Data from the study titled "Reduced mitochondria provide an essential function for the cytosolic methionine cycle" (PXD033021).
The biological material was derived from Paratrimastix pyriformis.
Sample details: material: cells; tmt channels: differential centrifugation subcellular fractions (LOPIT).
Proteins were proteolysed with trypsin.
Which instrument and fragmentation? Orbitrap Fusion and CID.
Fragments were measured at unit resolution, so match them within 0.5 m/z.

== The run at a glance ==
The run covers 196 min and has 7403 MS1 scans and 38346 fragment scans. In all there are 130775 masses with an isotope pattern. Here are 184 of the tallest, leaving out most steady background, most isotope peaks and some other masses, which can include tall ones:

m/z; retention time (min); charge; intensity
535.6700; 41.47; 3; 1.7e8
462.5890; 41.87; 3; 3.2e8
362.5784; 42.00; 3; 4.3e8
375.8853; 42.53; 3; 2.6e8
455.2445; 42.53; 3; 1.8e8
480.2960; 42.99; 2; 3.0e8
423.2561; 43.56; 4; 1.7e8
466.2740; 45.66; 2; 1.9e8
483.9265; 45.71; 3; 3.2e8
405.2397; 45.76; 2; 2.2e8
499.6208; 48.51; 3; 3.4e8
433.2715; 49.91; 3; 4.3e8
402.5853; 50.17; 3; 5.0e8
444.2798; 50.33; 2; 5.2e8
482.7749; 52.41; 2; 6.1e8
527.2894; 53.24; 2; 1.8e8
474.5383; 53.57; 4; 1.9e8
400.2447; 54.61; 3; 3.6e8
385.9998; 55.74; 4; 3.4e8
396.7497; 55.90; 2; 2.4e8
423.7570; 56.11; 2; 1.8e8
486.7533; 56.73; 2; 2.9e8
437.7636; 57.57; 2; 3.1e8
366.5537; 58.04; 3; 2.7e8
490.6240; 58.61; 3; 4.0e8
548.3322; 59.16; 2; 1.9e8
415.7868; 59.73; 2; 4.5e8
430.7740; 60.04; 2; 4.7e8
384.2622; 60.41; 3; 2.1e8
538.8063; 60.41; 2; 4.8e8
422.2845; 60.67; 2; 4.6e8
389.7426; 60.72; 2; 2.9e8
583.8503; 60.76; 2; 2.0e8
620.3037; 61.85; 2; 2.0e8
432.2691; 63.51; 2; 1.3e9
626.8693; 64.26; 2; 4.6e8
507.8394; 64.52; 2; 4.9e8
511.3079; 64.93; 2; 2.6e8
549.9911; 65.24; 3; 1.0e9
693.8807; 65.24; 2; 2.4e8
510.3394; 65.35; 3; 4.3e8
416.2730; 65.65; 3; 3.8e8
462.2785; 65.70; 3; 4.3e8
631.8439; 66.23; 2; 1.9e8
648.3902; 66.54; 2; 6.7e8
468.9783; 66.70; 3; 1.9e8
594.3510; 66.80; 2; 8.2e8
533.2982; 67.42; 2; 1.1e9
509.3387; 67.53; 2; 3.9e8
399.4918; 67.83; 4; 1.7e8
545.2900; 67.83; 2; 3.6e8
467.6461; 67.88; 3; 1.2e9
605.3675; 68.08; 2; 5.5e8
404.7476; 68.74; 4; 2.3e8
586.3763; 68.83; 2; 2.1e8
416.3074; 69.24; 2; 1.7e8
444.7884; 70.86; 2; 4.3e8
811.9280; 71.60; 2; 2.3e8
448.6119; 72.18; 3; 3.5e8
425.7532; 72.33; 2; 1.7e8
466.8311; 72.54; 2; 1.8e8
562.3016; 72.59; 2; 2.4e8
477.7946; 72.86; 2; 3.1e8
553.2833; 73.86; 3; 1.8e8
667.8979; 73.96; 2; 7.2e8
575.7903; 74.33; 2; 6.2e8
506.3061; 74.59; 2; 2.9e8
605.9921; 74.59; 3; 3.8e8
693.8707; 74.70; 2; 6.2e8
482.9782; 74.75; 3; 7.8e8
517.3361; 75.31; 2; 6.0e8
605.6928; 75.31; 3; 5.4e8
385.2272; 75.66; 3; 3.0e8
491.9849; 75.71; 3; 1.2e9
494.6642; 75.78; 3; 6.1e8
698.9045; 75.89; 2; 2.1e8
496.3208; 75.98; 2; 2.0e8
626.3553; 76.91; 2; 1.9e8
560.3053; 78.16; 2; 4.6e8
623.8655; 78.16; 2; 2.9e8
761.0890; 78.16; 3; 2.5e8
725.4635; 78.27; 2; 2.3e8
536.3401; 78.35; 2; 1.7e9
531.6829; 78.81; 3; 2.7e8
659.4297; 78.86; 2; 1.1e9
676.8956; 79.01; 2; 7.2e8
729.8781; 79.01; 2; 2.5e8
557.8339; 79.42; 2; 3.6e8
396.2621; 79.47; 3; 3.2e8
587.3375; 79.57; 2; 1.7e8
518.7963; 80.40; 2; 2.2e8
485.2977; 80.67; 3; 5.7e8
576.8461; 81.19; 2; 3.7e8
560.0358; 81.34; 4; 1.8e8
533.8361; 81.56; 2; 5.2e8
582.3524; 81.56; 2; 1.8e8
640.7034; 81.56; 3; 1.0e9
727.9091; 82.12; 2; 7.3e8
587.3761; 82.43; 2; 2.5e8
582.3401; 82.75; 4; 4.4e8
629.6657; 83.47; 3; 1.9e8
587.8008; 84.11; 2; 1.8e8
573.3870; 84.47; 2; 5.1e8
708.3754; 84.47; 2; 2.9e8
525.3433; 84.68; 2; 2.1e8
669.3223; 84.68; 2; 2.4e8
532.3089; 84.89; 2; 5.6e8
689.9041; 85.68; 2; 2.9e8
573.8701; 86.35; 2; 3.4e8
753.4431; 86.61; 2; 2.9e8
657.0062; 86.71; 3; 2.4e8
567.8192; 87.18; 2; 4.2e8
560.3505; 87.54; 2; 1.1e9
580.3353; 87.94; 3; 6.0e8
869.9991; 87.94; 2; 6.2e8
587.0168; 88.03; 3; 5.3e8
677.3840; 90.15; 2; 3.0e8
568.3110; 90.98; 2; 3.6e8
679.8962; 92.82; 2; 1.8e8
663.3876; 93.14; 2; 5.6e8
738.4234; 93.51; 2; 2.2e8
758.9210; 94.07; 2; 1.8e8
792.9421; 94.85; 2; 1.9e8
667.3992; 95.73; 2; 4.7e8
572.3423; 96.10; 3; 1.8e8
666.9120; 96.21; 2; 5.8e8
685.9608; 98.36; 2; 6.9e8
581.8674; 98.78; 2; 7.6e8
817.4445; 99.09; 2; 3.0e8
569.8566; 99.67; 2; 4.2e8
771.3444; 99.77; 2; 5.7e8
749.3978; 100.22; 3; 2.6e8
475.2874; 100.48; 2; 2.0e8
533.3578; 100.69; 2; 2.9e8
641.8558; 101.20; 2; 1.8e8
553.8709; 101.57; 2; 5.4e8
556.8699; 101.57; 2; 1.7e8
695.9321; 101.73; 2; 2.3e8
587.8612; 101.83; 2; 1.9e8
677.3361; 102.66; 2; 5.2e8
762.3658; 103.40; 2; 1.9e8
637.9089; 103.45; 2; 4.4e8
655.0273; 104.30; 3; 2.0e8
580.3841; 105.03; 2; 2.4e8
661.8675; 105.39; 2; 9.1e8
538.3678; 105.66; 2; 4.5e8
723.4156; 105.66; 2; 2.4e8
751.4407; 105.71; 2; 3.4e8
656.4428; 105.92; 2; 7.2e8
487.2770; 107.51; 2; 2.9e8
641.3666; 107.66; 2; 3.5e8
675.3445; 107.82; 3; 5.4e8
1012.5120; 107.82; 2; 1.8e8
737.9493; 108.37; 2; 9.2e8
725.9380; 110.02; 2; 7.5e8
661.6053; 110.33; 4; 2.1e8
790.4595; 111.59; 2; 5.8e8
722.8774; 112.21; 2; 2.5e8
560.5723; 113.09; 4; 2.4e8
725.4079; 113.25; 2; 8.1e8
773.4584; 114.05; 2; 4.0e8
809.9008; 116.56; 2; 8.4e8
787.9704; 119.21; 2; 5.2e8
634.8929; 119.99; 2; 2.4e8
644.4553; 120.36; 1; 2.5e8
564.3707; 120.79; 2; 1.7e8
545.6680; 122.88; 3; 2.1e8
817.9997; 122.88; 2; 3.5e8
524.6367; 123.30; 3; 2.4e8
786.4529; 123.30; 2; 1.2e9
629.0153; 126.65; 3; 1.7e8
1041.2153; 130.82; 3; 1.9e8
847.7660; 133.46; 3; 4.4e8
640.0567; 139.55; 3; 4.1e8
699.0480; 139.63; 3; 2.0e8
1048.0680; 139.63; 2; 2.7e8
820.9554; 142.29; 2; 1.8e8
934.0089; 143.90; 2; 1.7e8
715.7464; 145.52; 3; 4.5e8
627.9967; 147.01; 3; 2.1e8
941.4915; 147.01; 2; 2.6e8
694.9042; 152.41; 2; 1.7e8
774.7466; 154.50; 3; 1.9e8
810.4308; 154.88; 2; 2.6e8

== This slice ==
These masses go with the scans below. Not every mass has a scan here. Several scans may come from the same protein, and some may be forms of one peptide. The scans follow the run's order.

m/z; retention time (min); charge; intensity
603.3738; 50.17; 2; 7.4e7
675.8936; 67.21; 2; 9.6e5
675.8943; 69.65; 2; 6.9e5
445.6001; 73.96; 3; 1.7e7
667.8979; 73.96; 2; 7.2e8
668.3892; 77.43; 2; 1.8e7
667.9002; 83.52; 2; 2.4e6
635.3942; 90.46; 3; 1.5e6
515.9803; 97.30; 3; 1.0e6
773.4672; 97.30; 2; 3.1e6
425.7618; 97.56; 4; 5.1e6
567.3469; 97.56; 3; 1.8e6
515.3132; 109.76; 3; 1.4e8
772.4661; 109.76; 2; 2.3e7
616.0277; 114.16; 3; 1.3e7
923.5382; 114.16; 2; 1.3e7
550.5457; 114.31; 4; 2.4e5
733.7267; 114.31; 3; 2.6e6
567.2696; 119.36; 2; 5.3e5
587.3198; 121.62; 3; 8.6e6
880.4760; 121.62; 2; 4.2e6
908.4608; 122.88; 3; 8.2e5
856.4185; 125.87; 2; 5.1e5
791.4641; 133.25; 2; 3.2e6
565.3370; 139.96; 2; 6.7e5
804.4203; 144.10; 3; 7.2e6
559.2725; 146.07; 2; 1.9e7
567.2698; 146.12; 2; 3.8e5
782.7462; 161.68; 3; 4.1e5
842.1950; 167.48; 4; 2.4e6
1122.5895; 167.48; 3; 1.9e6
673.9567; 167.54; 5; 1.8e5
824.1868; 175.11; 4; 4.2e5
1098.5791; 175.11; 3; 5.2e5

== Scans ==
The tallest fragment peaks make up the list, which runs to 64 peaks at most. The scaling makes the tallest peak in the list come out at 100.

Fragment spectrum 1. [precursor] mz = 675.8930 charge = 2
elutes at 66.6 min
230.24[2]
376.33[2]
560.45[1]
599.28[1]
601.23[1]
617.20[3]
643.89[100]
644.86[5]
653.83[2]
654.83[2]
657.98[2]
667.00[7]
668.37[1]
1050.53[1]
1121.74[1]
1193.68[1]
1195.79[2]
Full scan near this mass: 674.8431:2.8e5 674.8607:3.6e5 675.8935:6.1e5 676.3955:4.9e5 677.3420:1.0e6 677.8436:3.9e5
Ion assignments: 376.33 y1; 599.28 b5; 667.00 parent-H2O 2+
Sequence: (tmt)-GAGLAQM(ox)TK(tmt)
Estimated probability: 90%
Also possible: -
From: Pyruvate, phosphate dikinase (PPDK, A0SNX6)

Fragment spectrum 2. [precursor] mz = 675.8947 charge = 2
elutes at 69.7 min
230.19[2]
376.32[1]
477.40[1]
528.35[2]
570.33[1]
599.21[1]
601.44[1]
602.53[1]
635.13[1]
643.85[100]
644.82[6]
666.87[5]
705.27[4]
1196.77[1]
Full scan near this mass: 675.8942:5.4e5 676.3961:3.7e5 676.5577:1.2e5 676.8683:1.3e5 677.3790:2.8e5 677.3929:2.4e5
Ion assignments: 376.32 y1; 477.40 y2; 528.35 b4; 666.87 parent-H2O 2+
Sequence: (tmt)-GAGLAQM(ox)TK(tmt)
Estimated probability: 90%
Also possible: -
From: Pyruvate, phosphate dikinase (PPDK, A0SNX6)

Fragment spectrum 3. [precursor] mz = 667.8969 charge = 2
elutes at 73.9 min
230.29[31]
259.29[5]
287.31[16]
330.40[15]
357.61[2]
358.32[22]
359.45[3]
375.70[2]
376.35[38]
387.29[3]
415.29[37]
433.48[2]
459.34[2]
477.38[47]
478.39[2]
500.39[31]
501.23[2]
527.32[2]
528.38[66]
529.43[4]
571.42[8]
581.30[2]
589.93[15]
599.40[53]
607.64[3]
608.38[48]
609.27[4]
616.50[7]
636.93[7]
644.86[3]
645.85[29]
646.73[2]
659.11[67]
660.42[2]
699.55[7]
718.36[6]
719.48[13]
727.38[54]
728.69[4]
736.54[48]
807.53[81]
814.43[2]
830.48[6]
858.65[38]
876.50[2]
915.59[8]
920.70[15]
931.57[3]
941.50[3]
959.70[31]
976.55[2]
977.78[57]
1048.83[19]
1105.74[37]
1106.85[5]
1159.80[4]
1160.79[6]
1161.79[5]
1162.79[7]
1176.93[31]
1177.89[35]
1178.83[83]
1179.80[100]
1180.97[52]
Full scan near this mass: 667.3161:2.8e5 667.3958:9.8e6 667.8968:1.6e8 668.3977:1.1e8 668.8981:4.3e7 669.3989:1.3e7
Against scan 2, the neutral mass is about 16.00 Da lighter. The peaks in common include scan 2's b4, y1 and y2.
Ion assignments: 376.35 y1; 477.38 y2; 608.38 y3; 736.54 y4; 807.53 y5; 920.70 y6; 977.78 y7; 1048.83 y8; 287.31 b1; 358.32 b2; 415.29 b3; 528.38 b4; 599.40 b5; 727.38 b6; 858.65 b7; 959.70 b8; 459.34 y2-H2O; 718.36 y4-H2O; 719.48 y4-NH3; 581.30 b5-H2O; 941.50 b8-H2O; 259.29 a1; 330.40 a2; 387.29 a3; 571.42 a5; 699.55 a6; 830.48 a7; 931.57 a8; 659.11 parent-H2O 2+; 478.39 y2 M+1; 529.43 b4 M+1; 609.27 y3 M+1
Sequence: (tmt)-GAGLAQMTK(tmt)
Estimated probability: 99%
Also possible: -
From: Pyruvate, phosphate dikinase (PPDK, A0SNX6)

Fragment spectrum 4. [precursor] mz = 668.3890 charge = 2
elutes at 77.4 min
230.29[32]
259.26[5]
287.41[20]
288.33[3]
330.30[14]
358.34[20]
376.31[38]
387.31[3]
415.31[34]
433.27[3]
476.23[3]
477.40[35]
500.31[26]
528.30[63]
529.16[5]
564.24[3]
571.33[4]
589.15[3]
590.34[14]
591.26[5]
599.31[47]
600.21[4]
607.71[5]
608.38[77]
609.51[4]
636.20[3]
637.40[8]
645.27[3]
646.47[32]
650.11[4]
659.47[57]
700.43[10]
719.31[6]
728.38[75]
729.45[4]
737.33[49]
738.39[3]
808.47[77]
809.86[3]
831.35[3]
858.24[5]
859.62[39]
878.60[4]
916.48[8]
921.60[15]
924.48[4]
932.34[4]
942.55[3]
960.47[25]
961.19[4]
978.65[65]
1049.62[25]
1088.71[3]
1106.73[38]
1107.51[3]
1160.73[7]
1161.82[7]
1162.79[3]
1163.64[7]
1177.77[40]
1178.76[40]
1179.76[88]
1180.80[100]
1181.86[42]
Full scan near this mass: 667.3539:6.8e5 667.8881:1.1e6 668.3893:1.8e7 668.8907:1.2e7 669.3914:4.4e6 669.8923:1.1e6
Compared with scan 3, this peptide measures about 0.98 Da heavier. Shared peaks include that scan's b1, b2, b3, b4, b5, y1, y2 and y3.
Ion assignments: 376.31 y1; 477.40 y2; 608.38 y3; 737.33 y4; 808.47 y5; 921.60 y6; 978.65 y7; 1049.62 y8; 287.41 b1; 358.34 b2; 415.31 b3; 528.30 b4; 599.31 b5; 728.38 b6; 859.62 b7; 960.47 b8; 590.34 y3-H2O; 719.31 y4-H2O; 942.55 b8-H2O; 259.26 a1; 330.30 a2; 387.31 a3; 500.31 a4; 700.43 a6; 659.47 parent-H2O 2+; 529.16 b4 M+1; 591.26 y3-H2O M+1; 600.21 b5 M+1; 609.51 y3 M+1; 729.45 b6 M+1; 738.39 y4 M+1
Sequence: (tmt)-GAGLAQ(deam)MTK(tmt)
Estimated probability: 99%
Also possible: -
From: Pyruvate, phosphate dikinase (PPDK, A0SNX6)

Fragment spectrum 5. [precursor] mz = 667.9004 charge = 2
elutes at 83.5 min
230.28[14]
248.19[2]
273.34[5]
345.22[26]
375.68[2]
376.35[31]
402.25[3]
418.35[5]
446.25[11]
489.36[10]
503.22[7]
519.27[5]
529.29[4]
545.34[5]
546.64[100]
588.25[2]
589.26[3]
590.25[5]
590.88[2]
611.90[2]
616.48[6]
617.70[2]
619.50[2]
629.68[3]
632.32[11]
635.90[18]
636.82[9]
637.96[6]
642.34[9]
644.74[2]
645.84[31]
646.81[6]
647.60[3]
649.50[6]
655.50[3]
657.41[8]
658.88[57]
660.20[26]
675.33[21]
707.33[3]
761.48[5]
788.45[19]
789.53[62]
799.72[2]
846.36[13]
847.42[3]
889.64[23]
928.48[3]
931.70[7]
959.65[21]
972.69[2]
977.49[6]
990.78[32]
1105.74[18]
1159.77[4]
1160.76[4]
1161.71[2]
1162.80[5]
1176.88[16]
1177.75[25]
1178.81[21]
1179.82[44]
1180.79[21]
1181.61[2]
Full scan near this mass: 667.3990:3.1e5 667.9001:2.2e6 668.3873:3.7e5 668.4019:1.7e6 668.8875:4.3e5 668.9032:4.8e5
Ion assignments: 376.35 y1; 489.36 y2; 546.64 y3; 675.33 y4; 788.45 y5; 889.64 y6; 990.78 y7; 345.22 b1; 446.25 b2; 660.20 b4; 789.53 b5; 846.36 b6; 959.65 b7; 657.41 y4-H2O; 972.69 y7-H2O; 642.34 b4-H2O; 418.35 a2; 519.27 a3; 632.32 a4; 761.48 a5; 658.88 parent-H2O 2+; 847.42 b6 M+1
Sequence: (tmt)-DTTIEGLK(tmt)
Estimated probability: 99%
Also possible: -
From: Pyruvate, phosphate dikinase (PPDK, A0SNX6)

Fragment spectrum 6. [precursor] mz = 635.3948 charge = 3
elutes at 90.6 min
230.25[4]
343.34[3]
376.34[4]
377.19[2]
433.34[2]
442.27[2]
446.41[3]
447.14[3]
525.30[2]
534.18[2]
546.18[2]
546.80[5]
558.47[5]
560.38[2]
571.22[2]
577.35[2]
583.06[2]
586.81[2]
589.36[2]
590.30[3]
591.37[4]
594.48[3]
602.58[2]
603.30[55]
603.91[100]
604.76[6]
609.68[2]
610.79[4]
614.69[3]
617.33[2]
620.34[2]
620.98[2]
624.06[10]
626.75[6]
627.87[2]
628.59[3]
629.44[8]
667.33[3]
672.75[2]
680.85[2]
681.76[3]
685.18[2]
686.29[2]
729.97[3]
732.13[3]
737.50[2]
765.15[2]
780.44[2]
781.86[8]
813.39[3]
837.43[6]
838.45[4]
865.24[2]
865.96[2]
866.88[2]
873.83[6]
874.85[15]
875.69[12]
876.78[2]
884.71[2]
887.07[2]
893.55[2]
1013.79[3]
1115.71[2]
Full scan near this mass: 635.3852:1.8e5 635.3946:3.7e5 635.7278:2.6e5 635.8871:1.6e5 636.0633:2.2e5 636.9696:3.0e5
Ion assignments: 376.34 y1; 446.41 y4 2+; 732.13 y9 2+; 781.86 y10 2+; 343.34 b1; 813.39 b5; 1013.79 b7; 874.85 y4-NH3
Sequence: (tmt)-LVELEAQ(deam)TGK(tmt)K(tmt)
Estimated probability: 98%
Also possible: -
From: Pyruvate, phosphate dikinase (PPDK, A0SNX6)

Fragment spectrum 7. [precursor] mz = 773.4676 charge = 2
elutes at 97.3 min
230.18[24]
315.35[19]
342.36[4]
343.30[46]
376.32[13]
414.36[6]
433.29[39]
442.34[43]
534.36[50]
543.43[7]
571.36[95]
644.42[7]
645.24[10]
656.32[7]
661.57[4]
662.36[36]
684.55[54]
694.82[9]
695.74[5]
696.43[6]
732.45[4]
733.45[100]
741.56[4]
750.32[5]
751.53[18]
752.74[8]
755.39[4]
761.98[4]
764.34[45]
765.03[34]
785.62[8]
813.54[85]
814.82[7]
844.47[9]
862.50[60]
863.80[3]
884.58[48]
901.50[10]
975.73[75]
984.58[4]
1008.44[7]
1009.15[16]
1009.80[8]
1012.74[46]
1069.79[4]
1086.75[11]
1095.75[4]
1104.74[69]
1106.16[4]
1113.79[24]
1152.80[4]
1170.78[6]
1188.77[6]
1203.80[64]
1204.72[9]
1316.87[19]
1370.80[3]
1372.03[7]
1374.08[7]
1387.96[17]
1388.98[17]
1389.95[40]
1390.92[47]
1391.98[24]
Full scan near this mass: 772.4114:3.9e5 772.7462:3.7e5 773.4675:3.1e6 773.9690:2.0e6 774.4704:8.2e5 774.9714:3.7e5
Against scan 6, the neutral mass is about 358.24 Da lighter. Recurring here: scan 6's b1, b5 and y1.
Ion assignments: 376.32 y1; 433.29 y2; 534.36 y3; 662.36 y4; 733.45 y5; 862.50 y6; 975.73 y7; 1104.74 y8; 1203.80 y9; 343.30 b1; 442.34 b2; 571.36 b3; 684.55 b4; 813.54 b5; 884.58 b6; 1012.74 b7; 1113.79 b8; 1170.78 b9; 644.42 y4-H2O; 844.47 y6-H2O; 1086.75 y8-H2O; 1095.75 b8-H2O; 1152.80 b9-H2O; 315.35 a1; 414.36 a2; 543.43 a3; 785.62 a5; 984.58 a7; 764.34 parent-H2O 2+; 1204.72 y9 M+1
Sequence: (tmt)-LVELEAQTGK(tmt)
Estimated probability: 99%
Also possible: -
From: Pyruvate, phosphate dikinase (PPDK, A0SNX6)

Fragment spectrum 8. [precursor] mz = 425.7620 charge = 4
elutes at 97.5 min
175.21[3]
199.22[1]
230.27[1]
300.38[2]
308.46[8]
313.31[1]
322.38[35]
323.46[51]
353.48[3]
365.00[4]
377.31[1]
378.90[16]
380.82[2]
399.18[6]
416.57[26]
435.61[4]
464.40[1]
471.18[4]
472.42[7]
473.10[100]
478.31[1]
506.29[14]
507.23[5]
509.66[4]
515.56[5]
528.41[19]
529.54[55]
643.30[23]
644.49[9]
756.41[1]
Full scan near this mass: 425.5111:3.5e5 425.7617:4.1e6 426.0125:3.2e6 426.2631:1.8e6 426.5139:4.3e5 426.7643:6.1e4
Ion assignments: 175.21 y1; 323.46 y3 2+; 416.57 y5 2+; 473.10 y6 2+; 529.54 y7 2+; 353.48 y7 3+; 399.18 y8 3+; 506.29 b2; 643.30 b3; 322.38 b3 2+; 378.90 b4 2+; 435.61 b5 2+; 471.18 b6 2+; 528.41 b7 2+; 507.23 b2 M+1; 644.49 b3 M+1
Sequence: (tmt)-FEHILADIK(tmt)R
Estimated probability: 99%
Also possible: -
From: Pyruvate, phosphate dikinase (PPDK, A0SNX6)

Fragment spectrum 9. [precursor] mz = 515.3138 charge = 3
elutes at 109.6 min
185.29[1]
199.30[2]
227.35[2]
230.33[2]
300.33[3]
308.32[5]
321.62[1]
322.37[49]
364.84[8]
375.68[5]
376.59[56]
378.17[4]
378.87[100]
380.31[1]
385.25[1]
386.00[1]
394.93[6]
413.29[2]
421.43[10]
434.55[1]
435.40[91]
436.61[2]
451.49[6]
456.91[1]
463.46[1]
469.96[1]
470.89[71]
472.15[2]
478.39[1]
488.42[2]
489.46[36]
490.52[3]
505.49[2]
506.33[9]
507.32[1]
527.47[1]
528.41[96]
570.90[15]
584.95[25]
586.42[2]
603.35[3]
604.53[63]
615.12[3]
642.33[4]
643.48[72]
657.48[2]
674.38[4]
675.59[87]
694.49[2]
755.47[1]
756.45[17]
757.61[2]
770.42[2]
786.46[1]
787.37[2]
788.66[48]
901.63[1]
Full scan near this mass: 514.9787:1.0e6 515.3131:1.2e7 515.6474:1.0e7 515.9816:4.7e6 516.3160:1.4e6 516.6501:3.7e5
Against scan 8, the neutral mass is about 156.10 Da lighter. Shared peaks include scan 8's b2, b3, b3 2+, b4 2+, b5 2+, b6 2+ and b7 2+. Moved by the same mass, divided by the ion's charge: that scan's y6 2+ to 394.93 (y5 2+ here), y7 2+ to 451.49 (y6 2+ here).
Ion assignments: 376.59 y1; 489.46 y2; 604.53 y3; 675.59 y4; 788.66 y5; 394.93 y5 2+; 451.49 y6 2+; 506.33 b2; 643.48 b3; 322.37 b3 2+; 756.45 b4; 378.87 b4 2+; 435.40 b5 2+; 470.89 b6 2+; 528.41 b7 2+; 488.42 b2-H2O; 490.52 y2 M+1; 507.32 b2 M+1; 757.61 b4 M+1
Sequence: (tmt)-FEHILADIK(tmt)
Estimated probability: 99%
Also possible: -
From: Pyruvate, phosphate dikinase (PPDK, A0SNX6)

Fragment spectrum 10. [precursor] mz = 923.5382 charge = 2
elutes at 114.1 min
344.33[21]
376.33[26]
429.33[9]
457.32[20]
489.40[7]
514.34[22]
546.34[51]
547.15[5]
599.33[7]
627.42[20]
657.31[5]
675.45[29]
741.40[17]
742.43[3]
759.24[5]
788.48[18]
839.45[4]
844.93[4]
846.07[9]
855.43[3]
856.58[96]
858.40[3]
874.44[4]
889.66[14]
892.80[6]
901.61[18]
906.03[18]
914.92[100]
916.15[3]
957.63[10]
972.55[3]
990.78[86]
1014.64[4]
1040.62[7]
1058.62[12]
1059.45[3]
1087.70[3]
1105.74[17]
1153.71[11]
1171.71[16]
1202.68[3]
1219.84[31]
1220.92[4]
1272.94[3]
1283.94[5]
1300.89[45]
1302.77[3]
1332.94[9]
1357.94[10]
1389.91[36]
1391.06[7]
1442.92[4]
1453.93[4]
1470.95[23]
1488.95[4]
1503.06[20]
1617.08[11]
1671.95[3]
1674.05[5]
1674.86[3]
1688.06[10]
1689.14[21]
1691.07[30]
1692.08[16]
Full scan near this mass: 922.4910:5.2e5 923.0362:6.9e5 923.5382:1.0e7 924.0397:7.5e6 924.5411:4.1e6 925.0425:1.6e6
Relative to scan 5, this peptide measures about 511.28 Da heavier. Shared peaks include that scan's y1, y2, y3, y4, y5, y6 and y7. Moved by the same mass: scan 5's b1 to 856.58 (b6 here), b2 to 957.63 (b7 here), b4 to 1171.71 (b9 here), b5 to 1300.89 (b10 here), b6 to 1357.94 (b11 here).
Ion assignments: 376.33 y1; 489.40 y2; 546.34 y3; 675.45 y4; 788.48 y5; 889.66 y6; 990.78 y7; 1105.74 y8; 1219.84 y9; 1332.94 y10; 1389.91 y11; 1503.06 y12; 344.33 b1; 457.32 b2; 514.34 b3; 627.42 b4; 741.40 b5; 856.58 b6; 957.63 b7; 1058.62 b8; 1171.71 b9; 1300.89 b10; 1357.94 b11; 1470.95 b12; 972.55 y7-H2O; 1087.70 y8-H2O; 1202.68 y9-NH3; 839.45 b6-NH3; 1040.62 b8-H2O; 1153.71 b9-H2O; 1283.94 b10-NH3; 1453.93 b12-NH3; 429.33 a2; 599.33 a4; 1272.94 a10; 1442.92 a12; 914.92 parent-H2O 2+; 547.15 y3 M+1; 742.43 b5 M+1; 1059.45 b8 M+1; 1220.92 y9 M+1; 1391.06 y11 M+1
Sequence: (tmt)-NLGLNDTTIEGLK(tmt)
Estimated probability: 99%
Also possible: -
From: Pyruvate, phosphate dikinase (PPDK, A0SNX6)

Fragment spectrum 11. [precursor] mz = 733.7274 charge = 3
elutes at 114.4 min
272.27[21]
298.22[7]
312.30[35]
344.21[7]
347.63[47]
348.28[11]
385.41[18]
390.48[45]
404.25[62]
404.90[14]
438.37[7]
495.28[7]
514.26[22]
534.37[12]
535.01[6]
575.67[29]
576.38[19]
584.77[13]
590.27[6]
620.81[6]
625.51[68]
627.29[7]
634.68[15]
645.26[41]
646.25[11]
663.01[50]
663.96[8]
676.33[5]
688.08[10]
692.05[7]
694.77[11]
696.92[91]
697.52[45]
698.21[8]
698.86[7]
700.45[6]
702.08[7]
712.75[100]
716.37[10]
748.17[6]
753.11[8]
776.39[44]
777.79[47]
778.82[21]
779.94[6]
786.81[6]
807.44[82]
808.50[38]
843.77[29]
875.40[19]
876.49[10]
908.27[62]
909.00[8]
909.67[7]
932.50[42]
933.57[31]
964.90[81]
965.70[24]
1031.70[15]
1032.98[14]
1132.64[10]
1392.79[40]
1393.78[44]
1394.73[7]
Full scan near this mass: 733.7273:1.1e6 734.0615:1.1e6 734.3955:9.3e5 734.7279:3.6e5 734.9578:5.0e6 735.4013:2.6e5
Ion assignments: 272.27 y2; 385.41 y3; 514.26 y4; 645.26 y5; 776.39 y6; 875.40 y7; 932.50 y8; 1132.64 y10; 1392.79 y12; 696.92 y12 2+; 495.28 b3; 312.30 b4 2+; 347.63 b5 2+; 807.44 b6; 404.25 b6 2+; 534.37 b8 2+; 584.77 b9 2+; 634.68 b10 2+; 663.01 b11 2+; 712.75 b12 2+; 777.79 b13 2+; 843.77 b14 2+; 908.27 b15 2+; 964.90 b16 2+; 627.29 y5-H2O; 688.08 y12-H2O 2+; 676.33 b5-H2O; 625.51 b10-H2O 2+; 646.25 y5 M+1; 808.50 b6 M+1; 876.49 y7 M+1; 933.57 y8 M+1
Sequence: (tmt)-AHGQAIPYTVGVMMELPR
Estimated probability: 99%
Also possible: -
From: a variant or close relative of Pyruvate, phosphate dikinase (PPDK, A0SNX6)

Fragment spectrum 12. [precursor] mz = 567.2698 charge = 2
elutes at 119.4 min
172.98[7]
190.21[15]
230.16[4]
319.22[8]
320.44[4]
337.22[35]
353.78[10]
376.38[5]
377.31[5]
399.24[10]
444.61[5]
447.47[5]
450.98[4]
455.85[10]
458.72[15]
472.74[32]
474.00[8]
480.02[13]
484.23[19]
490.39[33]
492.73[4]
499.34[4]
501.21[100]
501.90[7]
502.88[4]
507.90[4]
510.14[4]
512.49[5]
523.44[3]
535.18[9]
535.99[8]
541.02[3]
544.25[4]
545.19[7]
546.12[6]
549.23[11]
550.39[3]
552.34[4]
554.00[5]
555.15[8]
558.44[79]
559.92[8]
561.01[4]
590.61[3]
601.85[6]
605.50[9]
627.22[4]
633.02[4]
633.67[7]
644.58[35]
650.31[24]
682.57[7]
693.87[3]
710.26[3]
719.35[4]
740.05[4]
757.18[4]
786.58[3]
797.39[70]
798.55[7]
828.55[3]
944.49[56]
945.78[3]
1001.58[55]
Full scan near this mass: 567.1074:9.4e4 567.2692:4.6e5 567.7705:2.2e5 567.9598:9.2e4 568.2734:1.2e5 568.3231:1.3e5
Ion assignments: 190.21 y2; 337.22 y3; 484.23 y4; 377.31 b1; 490.39 b2; 650.31 b3; 797.39 b4; 944.49 b5; 1001.58 b6; 319.22 y3-H2O; 627.22 y5-NH3; 558.44 parent-H2O 2+; 798.55 b4 M+1
Sequence: (tmt)-FLC(cam)M(ox)FGN
Estimated probability: 50%
Also possible: (tmt)-FIC(cam)M(ox)FGN (prob. 50%)
Leucine and isoleucine cannot be told apart here.
From: Pyruvate, phosphate dikinase (PPDK, A0SNX6)

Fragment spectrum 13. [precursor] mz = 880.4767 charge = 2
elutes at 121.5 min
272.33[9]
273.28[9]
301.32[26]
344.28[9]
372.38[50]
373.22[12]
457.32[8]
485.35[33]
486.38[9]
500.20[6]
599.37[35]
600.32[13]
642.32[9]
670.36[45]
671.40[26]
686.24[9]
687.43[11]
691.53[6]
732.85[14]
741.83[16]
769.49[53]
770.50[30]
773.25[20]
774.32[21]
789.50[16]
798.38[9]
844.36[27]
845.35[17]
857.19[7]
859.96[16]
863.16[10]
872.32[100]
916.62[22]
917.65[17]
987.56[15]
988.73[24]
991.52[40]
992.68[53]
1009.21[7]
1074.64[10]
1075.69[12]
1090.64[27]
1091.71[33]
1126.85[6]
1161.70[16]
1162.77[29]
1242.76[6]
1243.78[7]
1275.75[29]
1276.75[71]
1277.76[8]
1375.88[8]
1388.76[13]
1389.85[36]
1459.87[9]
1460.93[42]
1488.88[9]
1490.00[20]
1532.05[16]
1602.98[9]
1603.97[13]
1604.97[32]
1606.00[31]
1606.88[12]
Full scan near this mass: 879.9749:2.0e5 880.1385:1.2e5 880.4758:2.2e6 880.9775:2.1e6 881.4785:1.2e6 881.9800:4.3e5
Ion assignments: 272.33 y2; 500.20 y4; 686.24 y5; 773.25 y6; 844.36 y7; 991.52 y8; 1090.64 y9; 1161.70 y10; 1275.75 y11; 1388.76 y12; 1459.87 y13; 301.32 b1; 372.38 b2; 485.35 b3; 599.37 b4; 670.36 b5; 769.49 b6; 916.62 b7; 987.56 b8; 1074.64 b9; 1488.88 b12; 1242.76 b10-H2O; 1243.78 b10-NH3; 273.28 a1; 344.28 a2; 457.32 a3; 642.32 a5; 872.32 parent-NH3 2+; 373.22 b2 M+1; 486.38 b3 M+1; 600.32 b4 M+1; 770.50 b6 M+1; 845.35 y7 M+1
Sequence: (tmt)-AAINAVFASWNNPR
Estimated probability: 99%
Also possible: -
From: a variant or close relative of Pyruvate, phosphate dikinase (PPDK, A0SNX6)

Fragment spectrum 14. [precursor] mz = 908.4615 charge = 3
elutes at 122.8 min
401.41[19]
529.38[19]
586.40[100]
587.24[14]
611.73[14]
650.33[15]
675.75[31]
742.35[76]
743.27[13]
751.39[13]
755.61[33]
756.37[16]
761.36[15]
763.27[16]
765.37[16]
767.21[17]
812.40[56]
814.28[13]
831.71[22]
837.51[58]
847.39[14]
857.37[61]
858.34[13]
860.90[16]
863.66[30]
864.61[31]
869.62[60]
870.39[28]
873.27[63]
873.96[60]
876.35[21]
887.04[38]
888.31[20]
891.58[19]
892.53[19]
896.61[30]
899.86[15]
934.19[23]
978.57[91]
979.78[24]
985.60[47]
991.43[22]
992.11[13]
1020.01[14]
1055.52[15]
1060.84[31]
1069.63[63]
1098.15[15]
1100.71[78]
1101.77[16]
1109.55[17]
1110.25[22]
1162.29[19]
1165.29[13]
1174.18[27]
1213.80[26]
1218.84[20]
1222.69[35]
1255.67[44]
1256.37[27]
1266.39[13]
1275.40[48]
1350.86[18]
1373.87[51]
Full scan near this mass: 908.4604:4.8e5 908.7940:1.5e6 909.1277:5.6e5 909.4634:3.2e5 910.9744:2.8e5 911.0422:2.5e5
Ion assignments: 401.41 y3; 529.38 y4; 586.40 y5; 742.35 y7; 857.37 y8; 985.60 y9; 1100.71 y10; 1213.80 y11; 1373.87 y12; 751.39 y13 2+; 873.27 y15 2+; 1109.55 y17 2+; 1174.18 y18 2+; 1255.67 y19 2+; 837.51 y19 3+; 863.66 b5; 978.57 b6; 1222.69 b8; 1350.86 b9; 812.40 b11 2+; 934.19 b13 2+; 991.43 b14 2+; 1020.01 b15 2+; 1069.63 b16 2+; 1098.15 b17 2+; 1162.29 b18 2+; 1218.84 b19 2+; 1275.40 b20 2+; 1266.39 b20-H2O 2+; 587.24 y5 M+1; 743.27 y7 M+1; 858.34 y8 M+1; 1101.77 y10 M+1
Sequence: NVYEK(tmt)DPFQC(cam)LDQDGVGQLIR
Estimated probability: 99%
Also possible: -
From: a variant or close relative of Pyruvate, phosphate dikinase (PPDK, A0SNX6)

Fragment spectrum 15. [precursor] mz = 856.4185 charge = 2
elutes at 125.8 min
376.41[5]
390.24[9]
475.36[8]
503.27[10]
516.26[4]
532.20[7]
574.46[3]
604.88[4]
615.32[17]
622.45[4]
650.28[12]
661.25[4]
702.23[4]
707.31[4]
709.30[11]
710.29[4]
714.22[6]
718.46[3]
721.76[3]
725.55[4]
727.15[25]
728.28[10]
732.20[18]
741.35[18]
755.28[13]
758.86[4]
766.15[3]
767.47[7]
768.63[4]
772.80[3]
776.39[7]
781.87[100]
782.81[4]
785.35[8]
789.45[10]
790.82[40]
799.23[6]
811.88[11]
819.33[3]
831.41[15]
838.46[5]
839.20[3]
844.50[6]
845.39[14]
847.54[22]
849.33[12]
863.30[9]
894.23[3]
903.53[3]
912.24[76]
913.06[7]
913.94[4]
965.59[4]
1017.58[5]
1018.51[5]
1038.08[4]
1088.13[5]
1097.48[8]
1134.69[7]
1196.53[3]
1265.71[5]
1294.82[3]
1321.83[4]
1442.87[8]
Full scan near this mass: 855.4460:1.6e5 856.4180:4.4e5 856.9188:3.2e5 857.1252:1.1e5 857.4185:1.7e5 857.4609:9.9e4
Ion assignments: 709.30 y6; 863.30 y8; 1097.48 y10; 1196.53 y11; 516.26 b4; 615.32 b5; 702.23 b6; 849.33 b7; 1134.69 b10; 1265.71 b11; 845.39 y8-H2O; 831.41 b7-H2O; 847.54 parent-H2O 2+; 710.29 y6 M+1
Sequence: (tmt)-SGAAVSM(ox)PGMMDTVL
Estimated probability: 99%
Also possible: -
From: Pyruvate, phosphate dikinase (PPDK, A0SNX6)

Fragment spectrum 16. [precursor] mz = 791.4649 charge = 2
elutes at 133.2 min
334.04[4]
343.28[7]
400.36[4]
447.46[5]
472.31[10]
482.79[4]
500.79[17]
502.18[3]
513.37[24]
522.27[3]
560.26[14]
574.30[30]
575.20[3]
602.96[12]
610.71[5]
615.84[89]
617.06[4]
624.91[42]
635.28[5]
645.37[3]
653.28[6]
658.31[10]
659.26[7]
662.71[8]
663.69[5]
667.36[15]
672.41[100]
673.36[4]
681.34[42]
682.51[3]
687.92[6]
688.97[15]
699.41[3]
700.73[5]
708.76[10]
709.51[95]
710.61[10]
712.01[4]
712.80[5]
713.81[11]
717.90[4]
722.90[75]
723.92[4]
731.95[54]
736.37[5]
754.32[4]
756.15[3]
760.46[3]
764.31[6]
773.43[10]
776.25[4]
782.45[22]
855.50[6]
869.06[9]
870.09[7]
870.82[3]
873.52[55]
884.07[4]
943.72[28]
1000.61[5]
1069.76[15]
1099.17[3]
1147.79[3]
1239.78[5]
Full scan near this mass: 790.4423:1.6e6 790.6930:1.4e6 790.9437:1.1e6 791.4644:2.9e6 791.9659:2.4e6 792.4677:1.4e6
Ion assignments: 873.52 y8; 1069.76 y10; 1239.78 y12; 343.28 b1; 400.36 b2; 513.37 b3; 709.51 b5; 943.72 b7; 472.31 b7 2+; 1000.61 b8; 500.79 b8 2+; 1147.79 b9; 624.91 b10 2+; 731.95 b12 2+; 855.50 y8-H2O; 782.45 parent-H2O 2+; 710.61 b5 M+1
Sequence: (tmt)-LGLPVPHGFTITT
Estimated probability: 50%
Also possible: (tmt)-IGLPVPHGFTITT (prob. 50%)
Leucine and isoleucine cannot be told apart here.
From: Pyruvate, phosphate dikinase (PPDK, A0SNX6)

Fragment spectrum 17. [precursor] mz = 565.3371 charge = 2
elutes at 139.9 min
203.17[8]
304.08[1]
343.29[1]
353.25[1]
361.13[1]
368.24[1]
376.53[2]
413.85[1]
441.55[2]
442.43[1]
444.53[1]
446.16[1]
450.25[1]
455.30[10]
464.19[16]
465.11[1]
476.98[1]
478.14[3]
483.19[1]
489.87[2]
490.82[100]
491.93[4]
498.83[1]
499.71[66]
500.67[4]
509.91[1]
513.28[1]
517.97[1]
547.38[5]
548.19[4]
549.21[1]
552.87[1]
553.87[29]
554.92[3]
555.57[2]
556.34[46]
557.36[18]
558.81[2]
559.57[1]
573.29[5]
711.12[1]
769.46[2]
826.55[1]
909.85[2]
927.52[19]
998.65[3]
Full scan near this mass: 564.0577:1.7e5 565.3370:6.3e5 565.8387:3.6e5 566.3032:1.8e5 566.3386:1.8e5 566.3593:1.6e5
Ion assignments: 203.17 y2; 573.29 y6; 557.36 b3; 927.52 b7; 998.65 b8; 556.34 parent-H2O 2+
Sequence: (tmt)-LTLPDGTAL
Estimated probability: 99%
Also possible: -
From: a variant or close relative of Pyruvate, phosphate dikinase (PPDK, A0SNX6)

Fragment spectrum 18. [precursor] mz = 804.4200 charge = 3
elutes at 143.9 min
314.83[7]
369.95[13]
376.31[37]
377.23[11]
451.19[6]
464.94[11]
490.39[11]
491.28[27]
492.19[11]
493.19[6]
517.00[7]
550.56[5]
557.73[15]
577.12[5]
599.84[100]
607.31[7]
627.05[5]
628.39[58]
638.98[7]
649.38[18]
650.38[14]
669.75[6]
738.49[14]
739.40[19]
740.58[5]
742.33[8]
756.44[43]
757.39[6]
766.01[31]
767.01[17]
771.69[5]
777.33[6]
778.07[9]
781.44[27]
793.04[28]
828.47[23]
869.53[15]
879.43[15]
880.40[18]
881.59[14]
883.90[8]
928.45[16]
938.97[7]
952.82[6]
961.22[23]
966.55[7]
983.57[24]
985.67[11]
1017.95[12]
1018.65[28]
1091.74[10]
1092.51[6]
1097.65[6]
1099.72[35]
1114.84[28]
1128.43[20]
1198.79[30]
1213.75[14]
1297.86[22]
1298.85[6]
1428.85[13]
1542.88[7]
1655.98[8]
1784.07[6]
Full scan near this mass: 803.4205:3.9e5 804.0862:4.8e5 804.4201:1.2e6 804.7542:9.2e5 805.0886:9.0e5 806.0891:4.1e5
Ion assignments: 376.31 y1; 491.28 y2; 628.39 y3; 314.83 y3 2+; 756.44 y4; 869.53 y5; 983.57 y6; 557.73 y7 2+; 1213.75 y8; 607.31 y8 2+; 742.33 y11 2+; 1017.95 y15 2+; 490.39 b2; 781.44 b4; 928.45 b5; 464.94 b5 2+; 1099.72 b7; 1198.79 b8; 599.84 b8 2+; 649.38 b9 2+; 1428.85 b10; 1542.88 b11; 1655.98 b12; 828.47 b12 2+; 1784.07 b13; 961.22 b14 2+; 1018.65 b15 2+; 738.49 y4-H2O; 739.40 y4-NH3; 966.55 y6-NH3; 1097.65 y7-NH3; 492.19 y2 M+1; 740.58 y4-NH3 M+1; 757.39 y4 M+1
Sequence: (tmt)-FIC(cam)MFGNVVMNIQHDK(tmt)
Estimated probability: 99%
Also possible: -
From: Pyruvate, phosphate dikinase (PPDK, A0SNX6)

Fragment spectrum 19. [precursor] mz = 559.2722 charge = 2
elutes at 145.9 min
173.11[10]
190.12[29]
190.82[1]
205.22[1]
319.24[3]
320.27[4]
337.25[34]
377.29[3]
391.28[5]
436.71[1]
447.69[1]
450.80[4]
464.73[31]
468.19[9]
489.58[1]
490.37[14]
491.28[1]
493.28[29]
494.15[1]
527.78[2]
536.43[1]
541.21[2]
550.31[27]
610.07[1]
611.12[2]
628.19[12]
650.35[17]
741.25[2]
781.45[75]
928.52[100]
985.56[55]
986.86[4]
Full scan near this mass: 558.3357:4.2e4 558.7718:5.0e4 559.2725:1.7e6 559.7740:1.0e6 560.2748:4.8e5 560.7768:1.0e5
Ion assignments: 190.12 y2; 337.25 y3; 468.19 y4; 628.19 y5; 741.25 y6; 377.29 b1; 490.37 b2; 650.35 b3; 781.45 b4; 928.52 b5; 985.56 b6; 173.11 y2-NH3; 319.24 y3-H2O; 320.27 y3-NH3; 550.31 parent-H2O 2+; 491.28 b2 M+1
Sequence: (tmt)-FLC(cam)MFGN
Estimated probability: 50%
Also possible: (tmt)-FIC(cam)MFGN (prob. 50%)
Leucine and isoleucine cannot be told apart here.
From: Pyruvate, phosphate dikinase (PPDK, A0SNX6)

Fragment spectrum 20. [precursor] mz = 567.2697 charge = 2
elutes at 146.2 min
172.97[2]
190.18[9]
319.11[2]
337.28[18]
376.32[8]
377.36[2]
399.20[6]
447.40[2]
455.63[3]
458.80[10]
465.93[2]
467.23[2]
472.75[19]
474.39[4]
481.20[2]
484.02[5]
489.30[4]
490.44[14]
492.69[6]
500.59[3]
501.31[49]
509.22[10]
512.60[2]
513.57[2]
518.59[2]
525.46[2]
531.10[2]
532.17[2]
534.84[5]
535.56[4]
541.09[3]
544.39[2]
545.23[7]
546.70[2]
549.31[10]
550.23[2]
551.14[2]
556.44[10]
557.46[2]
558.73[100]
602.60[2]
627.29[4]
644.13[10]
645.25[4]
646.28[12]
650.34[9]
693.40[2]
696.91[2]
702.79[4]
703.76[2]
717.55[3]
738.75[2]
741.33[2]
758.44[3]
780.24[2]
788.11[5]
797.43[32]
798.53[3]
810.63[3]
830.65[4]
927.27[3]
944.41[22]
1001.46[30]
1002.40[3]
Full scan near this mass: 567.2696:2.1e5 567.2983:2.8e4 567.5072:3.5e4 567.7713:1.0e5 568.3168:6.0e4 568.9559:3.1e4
Ion assignments: 190.18 y2; 337.28 y3; 644.13 y5; 490.44 b2; 650.34 b3; 797.43 b4; 944.41 b5; 1001.46 b6; 172.97 y2-NH3; 319.11 y3-H2O; 467.23 y4-NH3; 558.73 parent-H2O 2+; 645.25 y5 M+1; 798.53 b4 M+1; 1002.40 b6 M+1
Sequence: (tmt)-FLC(cam)M(ox)FGN
Estimated probability: 50%
Also possible: (tmt)-FIC(cam)M(ox)FGN (prob. 50%)
Leucine and isoleucine cannot be told apart here.
From: Pyruvate, phosphate dikinase (PPDK, A0SNX6)

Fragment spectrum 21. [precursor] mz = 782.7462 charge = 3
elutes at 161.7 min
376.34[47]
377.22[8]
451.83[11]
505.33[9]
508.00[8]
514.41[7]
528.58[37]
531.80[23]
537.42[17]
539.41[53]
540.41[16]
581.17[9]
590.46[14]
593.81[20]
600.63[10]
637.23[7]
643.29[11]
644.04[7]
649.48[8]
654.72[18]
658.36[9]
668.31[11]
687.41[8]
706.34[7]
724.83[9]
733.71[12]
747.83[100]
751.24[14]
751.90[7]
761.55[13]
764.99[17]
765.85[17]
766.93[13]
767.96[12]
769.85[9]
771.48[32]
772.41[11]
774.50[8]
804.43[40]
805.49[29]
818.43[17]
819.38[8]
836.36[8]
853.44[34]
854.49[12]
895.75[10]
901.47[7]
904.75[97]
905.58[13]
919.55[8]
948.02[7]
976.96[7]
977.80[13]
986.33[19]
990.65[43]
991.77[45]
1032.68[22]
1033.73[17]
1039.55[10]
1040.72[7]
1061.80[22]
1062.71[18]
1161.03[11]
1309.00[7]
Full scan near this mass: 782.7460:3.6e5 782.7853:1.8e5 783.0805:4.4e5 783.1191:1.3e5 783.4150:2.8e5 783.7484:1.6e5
Ion assignments: 376.34 y1; 539.41 y2; 668.31 y3; 853.44 y5; 1039.55 y6; 764.99 y10 2+; 818.43 b6; 919.55 b7; 1032.68 b8; 590.46 b9 2+; 654.72 b10 2+; 747.83 b11 2+; 904.75 b14 2+; 986.33 b15 2+; 836.36 y5-NH3; 901.47 b7-H2O; 508.00 b8-H2O 2+; 895.75 b14-H2O 2+; 976.96 b15-H2O 2+; 377.22 y1 M+1; 540.41 y2 M+1; 819.38 b6 M+1; 854.49 y5 M+1; 1033.73 b8 M+1; 1040.72 y6 M+1
Sequence: (tmt)-LEGAFATIM(ox)QWANEYK(tmt)
Estimated probability: 99%
Also possible: -
From: a variant or close relative of Pyruvate, phosphate dikinase (PPDK, A0SNX6)

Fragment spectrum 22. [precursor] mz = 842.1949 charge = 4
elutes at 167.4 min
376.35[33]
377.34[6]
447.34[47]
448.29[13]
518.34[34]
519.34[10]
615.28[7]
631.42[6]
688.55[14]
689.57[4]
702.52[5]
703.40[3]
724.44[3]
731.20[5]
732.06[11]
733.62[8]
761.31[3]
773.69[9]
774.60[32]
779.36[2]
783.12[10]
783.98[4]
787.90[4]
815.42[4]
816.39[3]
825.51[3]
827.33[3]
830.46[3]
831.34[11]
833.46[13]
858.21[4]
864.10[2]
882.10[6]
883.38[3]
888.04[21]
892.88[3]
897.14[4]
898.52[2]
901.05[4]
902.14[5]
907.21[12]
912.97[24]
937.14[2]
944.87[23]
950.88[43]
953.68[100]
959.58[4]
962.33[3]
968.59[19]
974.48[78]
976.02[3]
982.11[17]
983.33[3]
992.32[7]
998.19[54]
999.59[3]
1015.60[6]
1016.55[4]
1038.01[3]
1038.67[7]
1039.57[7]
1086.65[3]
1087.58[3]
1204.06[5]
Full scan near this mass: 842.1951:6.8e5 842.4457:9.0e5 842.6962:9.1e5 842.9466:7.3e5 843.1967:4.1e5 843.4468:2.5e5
Ion assignments: 376.35 y1; 447.34 y2; 518.34 y3; 631.42 y4; 688.55 y5; 950.88 y17 2+; 702.52 b6; 833.46 b7; 733.62 b13 2+; 783.12 b14 2+; 1038.01 b19 2+; 815.42 b7-H2O; 959.58 a9; 377.34 y1 M+1; 448.29 y2 M+1; 519.34 y3 M+1; 689.57 y5 M+1; 703.40 b6 M+1
Sequence: (tmt)-SGAAVSMPGMMDTVLNLGLNDTTTAGLAAK(tmt)
Estimated probability: 90%
Also possible: -
From: a variant or close relative of Pyruvate, phosphate dikinase (PPDK, A0SNX6)

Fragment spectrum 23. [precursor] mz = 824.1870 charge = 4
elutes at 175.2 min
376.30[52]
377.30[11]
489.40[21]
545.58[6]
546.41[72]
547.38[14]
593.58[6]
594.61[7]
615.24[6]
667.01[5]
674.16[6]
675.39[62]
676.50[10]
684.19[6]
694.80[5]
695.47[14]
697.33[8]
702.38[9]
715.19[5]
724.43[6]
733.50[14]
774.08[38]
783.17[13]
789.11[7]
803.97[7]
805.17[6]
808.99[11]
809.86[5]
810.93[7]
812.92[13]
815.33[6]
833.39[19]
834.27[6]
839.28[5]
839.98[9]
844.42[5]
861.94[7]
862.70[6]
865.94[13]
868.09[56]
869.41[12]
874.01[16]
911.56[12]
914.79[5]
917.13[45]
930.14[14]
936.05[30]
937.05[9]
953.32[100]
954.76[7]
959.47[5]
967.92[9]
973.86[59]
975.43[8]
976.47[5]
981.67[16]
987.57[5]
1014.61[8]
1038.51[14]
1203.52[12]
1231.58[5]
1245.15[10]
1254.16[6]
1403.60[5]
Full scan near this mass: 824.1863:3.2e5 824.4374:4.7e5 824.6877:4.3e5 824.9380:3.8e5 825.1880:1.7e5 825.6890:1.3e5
Compared with scan 10, this peptide measures about 1447.66 Da heavier. Recurring here: that scan's y1, y2, y3 and y4.
Ion assignments: 376.30 y1; 489.40 y2; 546.41 y3; 675.39 y4; 667.01 y10 2+; 695.47 y11 2+; 808.99 y13 2+; 865.94 y14 2+; 615.24 b5; 702.38 b6; 833.39 b7; 987.57 b9; 733.50 b13 2+; 783.17 b14 2+; 953.32 b17 2+; 981.67 b18 2+; 1038.51 b19 2+; 1203.52 b22 2+; 815.33 b7-H2O; 1231.58 b11-H2O; 774.08 b14-H2O 2+; 377.30 y1 M+1; 547.38 y3 M+1; 676.50 y4 M+1; 834.27 b7 M+1
Sequence: (tmt)-SGAAVSMPGMMDTVLNLGLNDTTIEGLK(tmt)
Estimated probability: 99%
Also possible: -
From: Pyruvate, phosphate dikinase (PPDK, A0SNX6)

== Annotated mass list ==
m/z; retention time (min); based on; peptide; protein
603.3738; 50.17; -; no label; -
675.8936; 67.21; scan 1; (tmt)-GAGLAQM(ox)TK(tmt); PPDK
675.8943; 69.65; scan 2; (tmt)-GAGLAQM(ox)TK(tmt); PPDK
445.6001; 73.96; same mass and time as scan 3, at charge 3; (tmt)-GAGLAQMTK(tmt); PPDK
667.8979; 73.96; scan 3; (tmt)-GAGLAQMTK(tmt); PPDK
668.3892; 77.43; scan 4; (tmt)-GAGLAQ(deam)MTK(tmt); PPDK
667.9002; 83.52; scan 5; (tmt)-DTTIEGLK(tmt); PPDK
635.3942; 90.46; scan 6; (tmt)-LVELEAQ(deam)TGK(tmt)K(tmt); PPDK
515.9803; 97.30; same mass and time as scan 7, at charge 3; (tmt)-LVELEAQTGK(tmt); PPDK
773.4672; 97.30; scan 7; (tmt)-LVELEAQTGK(tmt); PPDK
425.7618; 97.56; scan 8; (tmt)-FEHILADIK(tmt)R; PPDK
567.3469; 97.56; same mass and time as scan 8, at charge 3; (tmt)-FEHILADIK(tmt)R; PPDK
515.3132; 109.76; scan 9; (tmt)-FEHILADIK(tmt); PPDK
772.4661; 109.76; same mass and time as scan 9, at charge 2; (tmt)-FEHILADIK(tmt); PPDK
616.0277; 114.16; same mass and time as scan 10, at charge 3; (tmt)-NLGLNDTTIEGLK(tmt); PPDK
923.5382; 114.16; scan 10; (tmt)-NLGLNDTTIEGLK(tmt); PPDK
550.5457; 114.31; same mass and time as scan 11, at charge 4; (tmt)-AHGQAIPYTVGVMMELPR; a variant or close relative of PPDK
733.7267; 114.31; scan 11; (tmt)-AHGQAIPYTVGVMMELPR; a variant or close relative of PPDK
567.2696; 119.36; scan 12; (tmt)-FLC(cam)M(ox)FGN (I or L uncertain); PPDK
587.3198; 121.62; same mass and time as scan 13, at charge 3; (tmt)-AAINAVFASWNNPR; a variant or close relative of PPDK
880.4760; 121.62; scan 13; (tmt)-AAINAVFASWNNPR; a variant or close relative of PPDK
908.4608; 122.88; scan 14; NVYEK(tmt)DPFQC(cam)LDQDGVGQLIR; a variant or close relative of PPDK
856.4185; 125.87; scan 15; (tmt)-SGAAVSM(ox)PGMMDTVL; PPDK
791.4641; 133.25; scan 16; (tmt)-LGLPVPHGFTITT (I or L uncertain); PPDK
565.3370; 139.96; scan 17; (tmt)-LTLPDGTAL; a variant or close relative of PPDK
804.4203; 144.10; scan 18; (tmt)-FIC(cam)MFGNVVMNIQHDK(tmt); PPDK
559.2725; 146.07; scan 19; (tmt)-FLC(cam)MFGN (I or L uncertain); PPDK
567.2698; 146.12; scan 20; (tmt)-FLC(cam)M(ox)FGN (I or L uncertain); PPDK
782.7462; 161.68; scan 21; (tmt)-LEGAFATIM(ox)QWANEYK(tmt); a variant or close relative of PPDK
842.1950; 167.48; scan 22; (tmt)-SGAAVSMPGMMDTVLNLGLNDTTTAGLAAK(tmt); a variant or close relative of PPDK
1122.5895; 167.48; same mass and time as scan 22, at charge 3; (tmt)-SGAAVSMPGMMDTVLNLGLNDTTTAGLAAK(tmt); a variant or close relative of PPDK
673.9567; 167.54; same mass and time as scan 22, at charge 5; (tmt)-SGAAVSMPGMMDTVLNLGLNDTTTAGLAAK(tmt); a variant or close relative of PPDK
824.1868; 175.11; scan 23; (tmt)-SGAAVSMPGMMDTVLNLGLNDTTIEGLK(tmt); PPDK
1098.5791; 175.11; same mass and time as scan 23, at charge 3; (tmt)-SGAAVSMPGMMDTVLNLGLNDTTIEGLK(tmt); PPDK

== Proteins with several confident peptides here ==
- Scans 1, 2, 3, 4, 5, 6, 7, 8, 9, 10, 11, 12, 13, 14, 15, 16, 17, 18, 19, 20, 21, 22 and 23: 18 peptides of Pyruvate, phosphate dikinase (PPDK, A0SNX6) or of its close relatives.